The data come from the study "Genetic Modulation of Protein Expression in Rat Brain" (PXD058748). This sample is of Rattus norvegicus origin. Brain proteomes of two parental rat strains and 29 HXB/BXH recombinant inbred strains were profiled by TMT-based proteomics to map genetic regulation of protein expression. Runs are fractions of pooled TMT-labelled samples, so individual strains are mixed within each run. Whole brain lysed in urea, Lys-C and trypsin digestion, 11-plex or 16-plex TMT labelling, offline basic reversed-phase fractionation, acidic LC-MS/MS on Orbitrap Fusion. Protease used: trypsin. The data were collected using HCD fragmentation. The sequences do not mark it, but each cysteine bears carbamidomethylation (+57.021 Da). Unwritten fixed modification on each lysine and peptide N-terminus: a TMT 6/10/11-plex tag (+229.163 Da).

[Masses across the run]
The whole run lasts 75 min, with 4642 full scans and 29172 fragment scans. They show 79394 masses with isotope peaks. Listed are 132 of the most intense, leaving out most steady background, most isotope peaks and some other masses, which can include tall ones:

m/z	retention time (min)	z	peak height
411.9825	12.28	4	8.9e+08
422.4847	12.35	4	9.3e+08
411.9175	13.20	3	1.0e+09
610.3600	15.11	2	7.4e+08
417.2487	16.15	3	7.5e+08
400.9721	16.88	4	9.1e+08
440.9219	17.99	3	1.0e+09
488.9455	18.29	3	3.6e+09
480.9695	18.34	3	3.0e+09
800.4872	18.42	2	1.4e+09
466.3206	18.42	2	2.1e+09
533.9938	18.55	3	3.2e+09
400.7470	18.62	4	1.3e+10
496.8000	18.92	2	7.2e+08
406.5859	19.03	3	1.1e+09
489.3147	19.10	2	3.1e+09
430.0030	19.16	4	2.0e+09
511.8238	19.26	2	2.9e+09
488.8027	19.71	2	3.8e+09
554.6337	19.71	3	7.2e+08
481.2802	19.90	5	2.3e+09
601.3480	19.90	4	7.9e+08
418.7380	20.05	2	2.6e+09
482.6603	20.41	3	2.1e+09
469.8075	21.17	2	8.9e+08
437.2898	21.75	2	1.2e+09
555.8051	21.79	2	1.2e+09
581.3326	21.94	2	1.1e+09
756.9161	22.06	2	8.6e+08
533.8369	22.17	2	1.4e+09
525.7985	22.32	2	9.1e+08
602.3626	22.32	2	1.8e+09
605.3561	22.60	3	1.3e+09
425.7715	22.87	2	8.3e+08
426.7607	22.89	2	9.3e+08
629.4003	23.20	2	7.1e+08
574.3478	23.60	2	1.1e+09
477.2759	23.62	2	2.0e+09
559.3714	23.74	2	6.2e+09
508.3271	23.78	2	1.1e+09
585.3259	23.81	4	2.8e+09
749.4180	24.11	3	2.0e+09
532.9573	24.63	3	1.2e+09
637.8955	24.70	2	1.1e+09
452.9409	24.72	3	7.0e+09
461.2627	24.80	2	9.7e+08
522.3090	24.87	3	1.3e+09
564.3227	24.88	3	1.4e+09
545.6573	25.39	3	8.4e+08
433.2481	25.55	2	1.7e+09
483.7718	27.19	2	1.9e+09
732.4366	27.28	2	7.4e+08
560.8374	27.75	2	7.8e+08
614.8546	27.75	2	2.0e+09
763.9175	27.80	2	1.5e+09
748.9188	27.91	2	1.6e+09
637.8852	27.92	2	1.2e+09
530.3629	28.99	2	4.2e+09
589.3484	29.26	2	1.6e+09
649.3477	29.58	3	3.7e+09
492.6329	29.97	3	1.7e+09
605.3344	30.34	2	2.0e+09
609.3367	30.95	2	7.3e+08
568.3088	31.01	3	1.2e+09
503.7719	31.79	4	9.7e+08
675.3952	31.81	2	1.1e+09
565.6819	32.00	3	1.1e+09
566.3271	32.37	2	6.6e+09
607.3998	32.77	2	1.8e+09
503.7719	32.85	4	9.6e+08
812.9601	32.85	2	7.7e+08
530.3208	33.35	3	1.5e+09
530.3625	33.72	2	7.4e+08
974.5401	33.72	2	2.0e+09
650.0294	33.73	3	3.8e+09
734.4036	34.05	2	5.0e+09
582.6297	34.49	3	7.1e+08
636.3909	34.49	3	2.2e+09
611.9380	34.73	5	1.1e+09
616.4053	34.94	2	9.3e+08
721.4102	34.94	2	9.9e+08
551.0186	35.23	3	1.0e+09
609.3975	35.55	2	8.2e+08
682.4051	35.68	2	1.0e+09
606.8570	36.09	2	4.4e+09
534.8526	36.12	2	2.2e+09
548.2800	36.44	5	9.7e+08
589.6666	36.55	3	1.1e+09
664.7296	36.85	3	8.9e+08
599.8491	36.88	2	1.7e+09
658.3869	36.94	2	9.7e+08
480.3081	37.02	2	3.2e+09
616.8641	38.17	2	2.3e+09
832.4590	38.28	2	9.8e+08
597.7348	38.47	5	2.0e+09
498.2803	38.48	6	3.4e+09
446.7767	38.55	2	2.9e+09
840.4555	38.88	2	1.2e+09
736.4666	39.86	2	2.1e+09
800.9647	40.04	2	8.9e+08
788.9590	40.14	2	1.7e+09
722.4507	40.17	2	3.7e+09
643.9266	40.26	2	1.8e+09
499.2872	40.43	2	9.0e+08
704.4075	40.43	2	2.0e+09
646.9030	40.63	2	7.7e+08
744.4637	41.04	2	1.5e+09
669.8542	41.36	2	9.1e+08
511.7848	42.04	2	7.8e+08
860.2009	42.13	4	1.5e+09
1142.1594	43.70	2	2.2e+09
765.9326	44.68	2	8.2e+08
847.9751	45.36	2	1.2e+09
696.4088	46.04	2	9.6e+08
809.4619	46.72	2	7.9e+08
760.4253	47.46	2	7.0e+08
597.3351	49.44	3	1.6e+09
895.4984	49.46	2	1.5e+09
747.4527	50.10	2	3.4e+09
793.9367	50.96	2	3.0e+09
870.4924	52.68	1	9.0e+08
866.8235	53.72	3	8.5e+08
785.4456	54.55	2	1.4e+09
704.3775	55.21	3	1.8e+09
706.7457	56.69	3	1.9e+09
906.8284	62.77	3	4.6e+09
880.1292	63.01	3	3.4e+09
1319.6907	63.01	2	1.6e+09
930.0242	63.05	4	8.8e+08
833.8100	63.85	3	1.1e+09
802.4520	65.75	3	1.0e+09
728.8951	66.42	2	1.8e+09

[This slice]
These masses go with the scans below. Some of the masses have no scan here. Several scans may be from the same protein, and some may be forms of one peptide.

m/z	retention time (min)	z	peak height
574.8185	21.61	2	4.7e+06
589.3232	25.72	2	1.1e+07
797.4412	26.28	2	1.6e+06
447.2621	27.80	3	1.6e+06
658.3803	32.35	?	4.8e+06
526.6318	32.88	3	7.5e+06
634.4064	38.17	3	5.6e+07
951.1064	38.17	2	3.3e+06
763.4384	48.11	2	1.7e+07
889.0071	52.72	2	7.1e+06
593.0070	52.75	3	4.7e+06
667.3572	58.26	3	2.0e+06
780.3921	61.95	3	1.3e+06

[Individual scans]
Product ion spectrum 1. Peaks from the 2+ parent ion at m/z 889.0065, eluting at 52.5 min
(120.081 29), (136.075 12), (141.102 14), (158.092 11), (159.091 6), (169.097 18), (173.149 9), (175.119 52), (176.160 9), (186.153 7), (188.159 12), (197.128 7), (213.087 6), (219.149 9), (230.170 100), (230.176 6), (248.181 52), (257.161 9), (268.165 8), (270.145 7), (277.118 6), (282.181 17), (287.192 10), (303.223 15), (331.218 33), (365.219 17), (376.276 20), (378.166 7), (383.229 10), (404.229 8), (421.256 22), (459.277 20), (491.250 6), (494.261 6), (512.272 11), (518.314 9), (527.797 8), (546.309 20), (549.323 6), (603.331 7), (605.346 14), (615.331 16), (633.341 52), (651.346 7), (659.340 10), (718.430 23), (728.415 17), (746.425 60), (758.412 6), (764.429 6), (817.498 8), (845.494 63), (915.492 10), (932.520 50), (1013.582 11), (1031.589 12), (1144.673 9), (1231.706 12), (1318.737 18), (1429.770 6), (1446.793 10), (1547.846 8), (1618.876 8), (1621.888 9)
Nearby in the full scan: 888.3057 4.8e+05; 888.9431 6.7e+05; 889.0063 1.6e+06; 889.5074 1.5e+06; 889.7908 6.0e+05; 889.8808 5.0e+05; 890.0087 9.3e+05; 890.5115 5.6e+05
Labelled peaks: 120.081 -> immonium F | 141.102 -> int PA-CO | 158.092 -> y1-NH3 | 169.097 -> int PA | 175.119 -> y1 | 197.128 -> int VP | 230.170 -> cleaved tag | 257.161 -> y2-NH3 | 268.165 -> int VPA | 277.118 -> int EF | 282.181 -> int PAL | 303.223 -> a1 | 331.218 -> b1 | 378.166 -> int TEF | 383.229 -> int PALT | 404.229 -> y3-NH3 | 421.256 -> y3 | 459.277 -> b2 | 491.250 -> int LTEF | 512.272 -> int PALTE | 518.314 -> a3 | 546.309 -> b3 | 605.346 -> a4 | 615.331 -> b4-H2O | 633.341 -> b4 | 651.346 -> y5 | 659.340 -> int PALTEF | 718.430 -> a5 | 728.415 -> b5-H2O | 746.425 -> b5 | 764.429 -> y6 | 817.498 -> a6 | 845.494 -> b6 | 915.492 -> y8-NH3 | 932.520 -> y8 | 1013.582 -> b8 | 1031.589 -> y9 | 1144.673 -> y10 | 1231.706 -> y11 | 1318.737 -> y12 | 1429.770 -> y13-NH3 | 1446.793 -> y13
Rank 1: TQSSLVPALTEFVR
Confidence in the match: firm, 99%
Source protein: Protein CutA (Cuta, Q6MGD0)

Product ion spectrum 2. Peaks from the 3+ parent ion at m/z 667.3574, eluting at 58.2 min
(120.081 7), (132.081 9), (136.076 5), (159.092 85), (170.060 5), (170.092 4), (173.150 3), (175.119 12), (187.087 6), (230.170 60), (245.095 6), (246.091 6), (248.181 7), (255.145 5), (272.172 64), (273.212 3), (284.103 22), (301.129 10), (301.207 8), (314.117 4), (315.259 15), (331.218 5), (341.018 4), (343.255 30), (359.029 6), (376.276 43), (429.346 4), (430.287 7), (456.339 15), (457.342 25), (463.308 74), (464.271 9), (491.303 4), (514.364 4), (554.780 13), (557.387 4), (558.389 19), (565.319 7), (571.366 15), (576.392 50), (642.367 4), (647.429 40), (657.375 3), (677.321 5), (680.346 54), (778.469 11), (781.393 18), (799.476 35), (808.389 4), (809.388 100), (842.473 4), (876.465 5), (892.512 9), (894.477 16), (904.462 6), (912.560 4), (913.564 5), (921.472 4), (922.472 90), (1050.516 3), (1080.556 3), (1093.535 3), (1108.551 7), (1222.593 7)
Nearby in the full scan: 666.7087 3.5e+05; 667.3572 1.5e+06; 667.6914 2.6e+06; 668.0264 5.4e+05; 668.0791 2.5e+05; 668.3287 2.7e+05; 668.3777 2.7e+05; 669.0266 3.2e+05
Labelled peaks: 136.076 -> immonium Y | 159.092 -> immonium W | 230.170 -> cleaved tag | 246.091 -> int NM | 273.212 -> a1 | 301.129 -> int WN | 301.207 -> b1 | 376.276 -> y1 | 463.308 -> y2 | 464.271 -> b2 | 565.319 -> b3 | 576.392 -> y3 | 647.429 -> y4 | 680.346 -> b4 | 778.469 -> y5 | 781.393 -> a5 | 809.388 -> b5 | 892.512 -> y6 | 894.477 -> a6 | 904.462 -> b6-H2O | 922.472 -> b6 | 1080.556 -> a7 | 1108.551 -> b7 | 1222.593 -> b8
Rank 1: AYTDELWNMALSK
Confidence in the match: firm, 99%
Source protein: Exocyst complex component 6 (Exoc6, O54923)

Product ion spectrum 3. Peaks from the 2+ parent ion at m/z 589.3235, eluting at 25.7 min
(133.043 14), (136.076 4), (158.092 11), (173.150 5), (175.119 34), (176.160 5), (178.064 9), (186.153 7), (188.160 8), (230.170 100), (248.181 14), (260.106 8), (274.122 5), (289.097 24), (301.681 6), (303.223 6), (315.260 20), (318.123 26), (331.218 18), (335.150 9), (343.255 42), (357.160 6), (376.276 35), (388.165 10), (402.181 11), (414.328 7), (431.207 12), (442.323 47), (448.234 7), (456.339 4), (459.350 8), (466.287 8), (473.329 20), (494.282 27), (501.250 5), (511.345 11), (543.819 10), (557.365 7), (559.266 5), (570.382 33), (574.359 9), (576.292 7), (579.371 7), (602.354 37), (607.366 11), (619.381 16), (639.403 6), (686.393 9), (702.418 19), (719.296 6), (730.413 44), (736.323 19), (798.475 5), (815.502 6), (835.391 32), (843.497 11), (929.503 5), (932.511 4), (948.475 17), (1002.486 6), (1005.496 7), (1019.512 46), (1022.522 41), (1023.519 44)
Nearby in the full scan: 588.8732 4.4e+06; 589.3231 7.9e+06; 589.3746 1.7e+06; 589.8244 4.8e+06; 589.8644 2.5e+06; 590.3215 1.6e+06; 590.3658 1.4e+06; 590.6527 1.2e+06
Labelled peaks: 133.043 -> immonium C(cam) | 158.092 -> y1-NH3 | 175.119 -> y1 | 230.170 -> cleaved tag | 315.260 -> a1 | 318.123 -> y2-NH3 | 335.150 -> y2 | 343.255 -> b1 | 388.165 -> int VCQ | 402.181 -> int CQL | 414.328 -> a2 | 431.207 -> y3-NH3 | 442.323 -> b2 | 448.234 -> y3 | 501.250 -> int VCQL | 559.266 -> y4-NH3 | 574.359 -> a3 | 576.292 -> y4 | 602.354 -> b3 | 702.418 -> a4 | 719.296 -> y5-NH3 | 730.413 -> b4 | 736.323 -> y5 | 815.502 -> a5 | 835.391 -> y6 | 843.497 -> b5
Rank 1: LVCQLCR
Confidence in the match: firm, 99%
Source protein: Tripartite motif-containing protein 46 (Trim46, A0A0G2JXN2)

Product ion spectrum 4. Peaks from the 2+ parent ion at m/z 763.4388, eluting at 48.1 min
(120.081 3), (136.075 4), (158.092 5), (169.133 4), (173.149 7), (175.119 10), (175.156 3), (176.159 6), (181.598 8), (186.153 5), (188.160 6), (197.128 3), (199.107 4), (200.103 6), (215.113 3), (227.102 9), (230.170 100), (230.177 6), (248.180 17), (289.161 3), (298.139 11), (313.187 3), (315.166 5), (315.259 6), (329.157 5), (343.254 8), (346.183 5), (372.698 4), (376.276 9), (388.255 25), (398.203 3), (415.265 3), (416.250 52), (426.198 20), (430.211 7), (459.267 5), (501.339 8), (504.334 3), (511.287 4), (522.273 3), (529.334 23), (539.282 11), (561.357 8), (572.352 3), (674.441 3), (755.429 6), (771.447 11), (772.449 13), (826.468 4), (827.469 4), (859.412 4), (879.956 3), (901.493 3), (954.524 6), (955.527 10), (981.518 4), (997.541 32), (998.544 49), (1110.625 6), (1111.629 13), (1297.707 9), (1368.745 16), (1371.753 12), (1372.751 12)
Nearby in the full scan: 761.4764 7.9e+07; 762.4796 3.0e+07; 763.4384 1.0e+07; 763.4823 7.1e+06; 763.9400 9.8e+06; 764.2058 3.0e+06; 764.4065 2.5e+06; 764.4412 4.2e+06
Labelled peaks: 158.092 -> y1-NH3 | 175.119 -> y1 | 215.113 -> y2-NH3 | 230.170 -> cleaved tag | 289.161 -> y3 | 298.139 -> int PEA | 313.187 -> int AQI | 329.157 -> y4-NH3 | 346.183 -> y4 | 388.255 -> a1 | 416.250 -> b1 | 426.198 -> int PEAQ | 459.267 -> y5 | 501.339 -> a2 | 529.334 -> b2 | 539.282 -> int PEAQI | 572.352 -> y6 | 755.429 -> b4 | 771.447 -> y8 | 826.468 -> b5 | 827.469 -> b5 isotope | 954.524 -> b6 | 997.541 -> y10 | 1110.625 -> y11
Rank 1: WIPEAQILGGGR
Confidence in the match: firm, 99%
Source protein: Myotubularin-related protein 12 (Mtmr12, Q5FVM6)

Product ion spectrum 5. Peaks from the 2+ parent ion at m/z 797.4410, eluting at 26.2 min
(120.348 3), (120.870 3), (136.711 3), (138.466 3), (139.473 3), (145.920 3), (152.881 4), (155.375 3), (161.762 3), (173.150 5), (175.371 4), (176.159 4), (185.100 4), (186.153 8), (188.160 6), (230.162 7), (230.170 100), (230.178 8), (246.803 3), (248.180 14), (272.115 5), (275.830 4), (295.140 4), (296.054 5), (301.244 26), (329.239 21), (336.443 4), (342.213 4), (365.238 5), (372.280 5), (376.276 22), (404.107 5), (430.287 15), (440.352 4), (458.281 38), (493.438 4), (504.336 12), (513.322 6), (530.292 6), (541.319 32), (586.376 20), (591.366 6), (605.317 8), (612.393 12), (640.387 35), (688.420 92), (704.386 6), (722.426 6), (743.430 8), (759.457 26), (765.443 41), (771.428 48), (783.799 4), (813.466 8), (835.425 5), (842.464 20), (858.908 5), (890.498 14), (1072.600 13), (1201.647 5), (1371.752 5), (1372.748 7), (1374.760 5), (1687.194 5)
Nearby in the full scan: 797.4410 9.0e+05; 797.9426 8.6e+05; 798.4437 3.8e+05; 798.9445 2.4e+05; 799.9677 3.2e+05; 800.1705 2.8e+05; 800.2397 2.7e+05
Labelled peaks: 230.170 -> cleaved tag | 301.244 -> a1 | 329.239 -> b1 | 376.276 -> y1 | 430.287 -> a2 | 458.281 -> b2 | 504.336 -> y2 | 541.319 -> b3-CH4SO | 591.366 -> y3 | 605.317 -> b3 | 640.387 -> b4-CH4SO | 688.420 -> y4 | 704.386 -> b4 | 759.457 -> y5 | 765.443 -> precursor-CH4SO++ | 771.428 -> b5-CH4SO | 835.425 -> b5 | 842.464 -> b6-CH4SO | 890.498 -> y6 | 1072.600 -> y8-CH4SO | 1201.647 -> y9-CH4SO
Rank 1: VEM(+15.99)VMAPSQK
Confidence in the match: firm, 99%
Source protein: Kinectin 1 (Ktn1, A0A8I6AVJ5)

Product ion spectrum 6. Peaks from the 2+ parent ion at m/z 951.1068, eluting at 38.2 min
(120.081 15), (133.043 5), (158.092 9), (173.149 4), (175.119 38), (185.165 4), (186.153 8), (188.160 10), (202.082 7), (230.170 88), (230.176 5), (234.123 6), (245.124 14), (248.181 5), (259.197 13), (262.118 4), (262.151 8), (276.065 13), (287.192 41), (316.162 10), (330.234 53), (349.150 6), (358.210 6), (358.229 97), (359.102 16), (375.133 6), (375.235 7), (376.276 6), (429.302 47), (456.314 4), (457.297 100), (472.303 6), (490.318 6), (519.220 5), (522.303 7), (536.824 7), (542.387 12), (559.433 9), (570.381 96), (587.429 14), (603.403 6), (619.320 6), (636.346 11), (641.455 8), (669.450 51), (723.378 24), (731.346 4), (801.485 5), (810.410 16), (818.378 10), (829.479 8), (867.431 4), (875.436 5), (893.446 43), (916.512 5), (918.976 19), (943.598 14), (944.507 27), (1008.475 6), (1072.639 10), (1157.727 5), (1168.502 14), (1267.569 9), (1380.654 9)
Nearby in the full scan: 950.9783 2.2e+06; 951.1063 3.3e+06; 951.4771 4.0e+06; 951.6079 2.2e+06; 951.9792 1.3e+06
Labelled peaks: 230.170 -> cleaved tag | 376.276 -> y1 | 490.318 -> y2 | 536.824 -> b5++ | 559.433 -> a1 | 587.429 -> b1 | 603.403 -> y3 | 943.598 -> b4 | 1072.639 -> b5
Rank 1: KLQDELLLNK
Confidence in the match: good, 90%
Source protein: Liprin-alpha-3 (Ppfia3, Q91Z79)

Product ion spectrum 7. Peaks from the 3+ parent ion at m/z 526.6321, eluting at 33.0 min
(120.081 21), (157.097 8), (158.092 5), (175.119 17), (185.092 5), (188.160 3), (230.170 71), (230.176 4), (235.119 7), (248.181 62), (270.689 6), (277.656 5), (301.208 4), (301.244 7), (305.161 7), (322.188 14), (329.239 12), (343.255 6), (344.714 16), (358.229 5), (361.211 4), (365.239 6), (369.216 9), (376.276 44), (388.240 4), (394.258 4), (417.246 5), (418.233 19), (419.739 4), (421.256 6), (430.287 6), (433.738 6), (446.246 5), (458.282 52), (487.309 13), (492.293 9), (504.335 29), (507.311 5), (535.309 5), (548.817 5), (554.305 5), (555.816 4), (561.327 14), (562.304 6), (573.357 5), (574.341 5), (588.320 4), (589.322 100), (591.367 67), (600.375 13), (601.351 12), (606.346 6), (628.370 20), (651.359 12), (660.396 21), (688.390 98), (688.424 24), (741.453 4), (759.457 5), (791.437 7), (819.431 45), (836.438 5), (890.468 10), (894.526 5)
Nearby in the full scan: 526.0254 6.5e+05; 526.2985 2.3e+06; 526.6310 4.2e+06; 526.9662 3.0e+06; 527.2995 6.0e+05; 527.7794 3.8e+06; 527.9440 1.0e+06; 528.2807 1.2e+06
Against scan 5, this peptide measures about 15.99 Da lighter. Recurring here: that scan's b1, b2, y1, y2, y3, y4 and y5. Shifted by that mass: scan 5's b3 to 589.322, b4 to 688.390, b5 to 819.431.
Labelled peaks: 157.097 -> int PS-CO | 185.092 -> int PS | 230.170 -> cleaved tag | 301.244 -> a1 | 329.239 -> b1 | 344.714 -> y4++ | 376.276 -> y1 | 430.287 -> a2 | 458.282 -> b2 | 487.309 -> y2-NH3 | 504.335 -> y2 | 561.327 -> a3 | 573.357 -> y3-H2O | 574.341 -> y3-NH3 | 589.322 -> b3 | 591.367 -> y3 | 660.396 -> a4 | 688.390 -> b4 | 688.424 -> y4 | 741.453 -> y5-H2O | 759.457 -> y5 | 791.437 -> a5 | 819.431 -> b5 | 890.468 -> b6
Rank 1: VEMVMAPSQK
Confidence in the match: firm, 99%
Source protein: Kinectin 1 (Ktn1, A0A8I6AVJ5)
Likely interfering peptide: MGPLINAPHLER/3 at m/z 526.30, with 175.119 -> y1 | 417.246 -> y3 | 418.233 -> b2 | 554.305 -> y4 | 628.370 -> b4 | 651.359 -> y5 | 836.438 -> y7

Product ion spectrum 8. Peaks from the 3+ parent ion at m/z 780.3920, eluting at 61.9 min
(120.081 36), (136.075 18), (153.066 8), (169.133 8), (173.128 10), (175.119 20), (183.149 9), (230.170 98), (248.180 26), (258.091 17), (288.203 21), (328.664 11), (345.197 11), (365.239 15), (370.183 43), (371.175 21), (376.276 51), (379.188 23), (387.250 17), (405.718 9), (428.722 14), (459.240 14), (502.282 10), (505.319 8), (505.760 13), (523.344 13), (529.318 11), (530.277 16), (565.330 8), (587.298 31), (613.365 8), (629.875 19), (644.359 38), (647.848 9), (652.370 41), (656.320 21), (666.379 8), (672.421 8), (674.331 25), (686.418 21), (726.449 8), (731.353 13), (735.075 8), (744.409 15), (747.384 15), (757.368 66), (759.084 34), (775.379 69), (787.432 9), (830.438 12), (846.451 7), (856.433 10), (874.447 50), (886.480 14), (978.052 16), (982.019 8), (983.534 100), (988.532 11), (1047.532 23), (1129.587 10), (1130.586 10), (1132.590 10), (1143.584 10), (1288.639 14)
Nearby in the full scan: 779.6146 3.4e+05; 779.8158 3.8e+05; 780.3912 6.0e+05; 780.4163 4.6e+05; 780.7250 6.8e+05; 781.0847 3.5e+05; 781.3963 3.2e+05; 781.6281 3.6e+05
Labelled peaks: 175.119 -> y1 | 230.170 -> cleaved tag | 288.203 -> y2 | 345.197 -> b1 | 371.175 -> int PCL | 459.240 -> b3 | 502.282 -> a4 | 530.277 -> b4 | 587.298 -> b5 | 613.365 -> y5-CH4SO | 656.320 -> b6-H2O | 674.331 -> b6 | 726.449 -> y6-CH4SO | 747.384 -> a7 | 757.368 -> b7-H2O | 775.379 -> b7 | 846.451 -> a8 | 856.433 -> b8-H2O | 874.447 -> b8 | 886.480 -> y7-CH4SO | 983.534 -> y8-CH4SO | 1047.532 -> y8 | 1143.584 -> b11-H2O | 1288.639 -> y11-CH4SO
Rank 1: DGGAGSTVLSSMPCLLM(+15.99)ELR
Confidence in the match: firm, 98%
Source protein: Uncharacterized protein RGD1308601_predicted (Ark2n, A6KMV3)

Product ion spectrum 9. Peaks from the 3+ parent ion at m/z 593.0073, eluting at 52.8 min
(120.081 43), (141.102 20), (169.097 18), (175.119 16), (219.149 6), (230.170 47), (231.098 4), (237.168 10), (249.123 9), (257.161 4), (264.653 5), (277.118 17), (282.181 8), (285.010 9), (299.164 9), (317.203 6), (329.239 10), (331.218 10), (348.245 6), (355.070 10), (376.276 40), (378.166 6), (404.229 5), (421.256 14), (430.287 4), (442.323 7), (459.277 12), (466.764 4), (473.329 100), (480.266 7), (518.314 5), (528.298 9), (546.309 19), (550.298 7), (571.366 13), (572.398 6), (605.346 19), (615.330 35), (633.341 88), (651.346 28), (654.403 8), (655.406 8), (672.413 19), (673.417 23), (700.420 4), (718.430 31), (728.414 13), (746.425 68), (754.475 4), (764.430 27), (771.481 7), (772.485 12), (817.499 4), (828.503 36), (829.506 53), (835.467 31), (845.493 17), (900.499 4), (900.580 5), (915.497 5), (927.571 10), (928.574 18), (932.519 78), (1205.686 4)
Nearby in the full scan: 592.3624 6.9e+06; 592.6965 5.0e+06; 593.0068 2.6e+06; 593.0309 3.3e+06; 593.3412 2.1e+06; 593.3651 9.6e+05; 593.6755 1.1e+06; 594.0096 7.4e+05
Same neutral mass as scan 1, at another charge and at about the same time. Shared peaks include that scan's b4, b5, b6, y1, y3, y5, y6 and y8.
Labelled peaks: 120.081 -> immonium F | 141.102 -> int PA-CO | 169.097 -> int PA | 175.119 -> y1 | 230.170 -> cleaved tag | 231.098 -> int TE | 249.123 -> int EF-CO | 257.161 -> y2-NH3 | 277.118 -> int EF | 282.181 -> int PAL | 331.218 -> b1 | 378.166 -> int TEF | 404.229 -> y3-NH3 | 421.256 -> y3 | 459.277 -> b2 | 466.764 -> y8++ | 518.314 -> a3 | 528.298 -> b3-H2O | 546.309 -> b3 | 550.298 -> y4 | 605.346 -> a4 | 615.330 -> b4-H2O | 633.341 -> b4 | 651.346 -> y5 | 718.430 -> a5 | 728.414 -> b5-H2O | 746.425 -> b5 | 764.430 -> y6 | 817.499 -> a6 | 835.467 -> y7 | 845.493 -> b6 | 915.497 -> y8-NH3 | 932.519 -> y8
Rank 1: TQSSLVPALTEFVR
Confidence in the match: firm, 99%
Source protein: Protein CutA (Cuta, Q6MGD0)
Likely interfering peptide: VLETVGVFEVPK/3 at m/z 592.36, with 376.276 -> y1 | 442.323 -> b2 | 473.329 -> y2 | 571.366 -> b3 | 572.398 -> y3 | 672.413 -> b4 | 771.481 -> b5 | 828.503 -> b6 | 927.571 -> b7

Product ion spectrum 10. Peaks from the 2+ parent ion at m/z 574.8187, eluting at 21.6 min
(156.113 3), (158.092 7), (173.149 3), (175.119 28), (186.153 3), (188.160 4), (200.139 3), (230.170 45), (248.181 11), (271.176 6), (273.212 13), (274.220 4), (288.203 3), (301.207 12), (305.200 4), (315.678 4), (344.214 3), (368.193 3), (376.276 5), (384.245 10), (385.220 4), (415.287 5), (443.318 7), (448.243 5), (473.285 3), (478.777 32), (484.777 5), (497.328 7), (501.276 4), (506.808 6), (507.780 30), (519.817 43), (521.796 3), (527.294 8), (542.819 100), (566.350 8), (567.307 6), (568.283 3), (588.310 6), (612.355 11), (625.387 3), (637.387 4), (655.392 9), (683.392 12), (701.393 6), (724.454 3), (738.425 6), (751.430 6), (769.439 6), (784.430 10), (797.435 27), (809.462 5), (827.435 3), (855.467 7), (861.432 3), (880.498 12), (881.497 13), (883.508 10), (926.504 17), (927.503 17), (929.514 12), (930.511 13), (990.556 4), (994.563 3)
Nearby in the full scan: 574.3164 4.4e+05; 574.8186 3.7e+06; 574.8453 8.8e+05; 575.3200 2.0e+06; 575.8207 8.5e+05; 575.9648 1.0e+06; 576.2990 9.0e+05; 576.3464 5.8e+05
Labelled peaks: no assignments
Rank 1: unassigned

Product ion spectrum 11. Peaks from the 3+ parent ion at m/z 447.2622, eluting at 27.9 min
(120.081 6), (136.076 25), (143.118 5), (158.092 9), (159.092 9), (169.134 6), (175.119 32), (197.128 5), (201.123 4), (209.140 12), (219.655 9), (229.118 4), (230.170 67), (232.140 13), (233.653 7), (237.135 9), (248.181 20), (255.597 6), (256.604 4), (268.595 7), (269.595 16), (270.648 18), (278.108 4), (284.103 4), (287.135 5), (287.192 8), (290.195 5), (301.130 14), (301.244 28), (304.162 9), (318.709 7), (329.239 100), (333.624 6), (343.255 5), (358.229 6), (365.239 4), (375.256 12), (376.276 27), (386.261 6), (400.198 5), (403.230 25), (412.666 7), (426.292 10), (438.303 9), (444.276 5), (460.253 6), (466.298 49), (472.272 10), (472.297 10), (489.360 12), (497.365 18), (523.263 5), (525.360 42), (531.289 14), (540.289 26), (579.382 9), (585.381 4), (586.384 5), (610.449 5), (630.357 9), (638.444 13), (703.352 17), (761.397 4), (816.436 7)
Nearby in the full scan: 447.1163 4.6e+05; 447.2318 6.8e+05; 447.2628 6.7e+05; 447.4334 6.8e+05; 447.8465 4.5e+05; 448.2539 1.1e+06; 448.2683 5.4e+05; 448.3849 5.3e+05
Labelled peaks: 158.092 -> y1-NH3 | 175.119 -> y1 | 230.170 -> cleaved tag | 232.140 -> y2 | 233.653 -> b2++ | 290.195 -> b3++ | 301.244 -> a1 | 329.239 -> b1 | 438.303 -> a2 | 460.253 -> y4 | 466.298 -> b2 | 531.289 -> y5 | 579.382 -> b3 | 630.357 -> y6 | 761.397 -> y7
Rank 1: VHLMVAVEGR
Confidence in the match: firm, 99%
Source protein: Teneurin transmembrane protein 4 (Tenm4, A0ABK0LJN5)
Likely interfering peptide: VPVLYHVER/3 at m/z 447.60, with 304.162 -> y2 | 403.230 -> y3 | 426.292 -> b2 | 525.360 -> b3 | 540.289 -> y4 | 638.444 -> b4 | 703.352 -> y5 | 816.436 -> y6

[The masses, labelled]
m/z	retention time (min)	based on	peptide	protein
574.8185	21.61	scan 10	no label	-
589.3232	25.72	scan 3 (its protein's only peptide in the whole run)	LVCQLCR	Trim46 (rests on one peptide)
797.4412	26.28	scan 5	VEM(+15.99)VMAPSQK	Ktn1
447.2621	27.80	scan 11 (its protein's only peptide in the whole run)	VHLMVAVEGR	Tenm4 (rests on one peptide)
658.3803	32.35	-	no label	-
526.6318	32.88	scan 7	VEMVMAPSQK	Ktn1
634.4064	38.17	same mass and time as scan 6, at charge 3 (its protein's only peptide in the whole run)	KLQDELLLNK	Ppfia3 (rests on one peptide)
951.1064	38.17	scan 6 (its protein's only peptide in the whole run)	KLQDELLLNK	Ppfia3 (rests on one peptide)
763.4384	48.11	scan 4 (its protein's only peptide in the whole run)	WIPEAQILGGGR	Mtmr12 (rests on one peptide)
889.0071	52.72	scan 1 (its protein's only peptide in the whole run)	TQSSLVPALTEFVR	Cuta (rests on one peptide)
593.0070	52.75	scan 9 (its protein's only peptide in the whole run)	TQSSLVPALTEFVR	Cuta (rests on one peptide)
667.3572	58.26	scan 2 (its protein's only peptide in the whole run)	AYTDELWNMALSK	Exoc6 (rests on one peptide)
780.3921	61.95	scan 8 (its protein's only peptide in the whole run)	DGGAGSTVLSSMPCLLM(+15.99)ELR	Ark2n (rests on one peptide)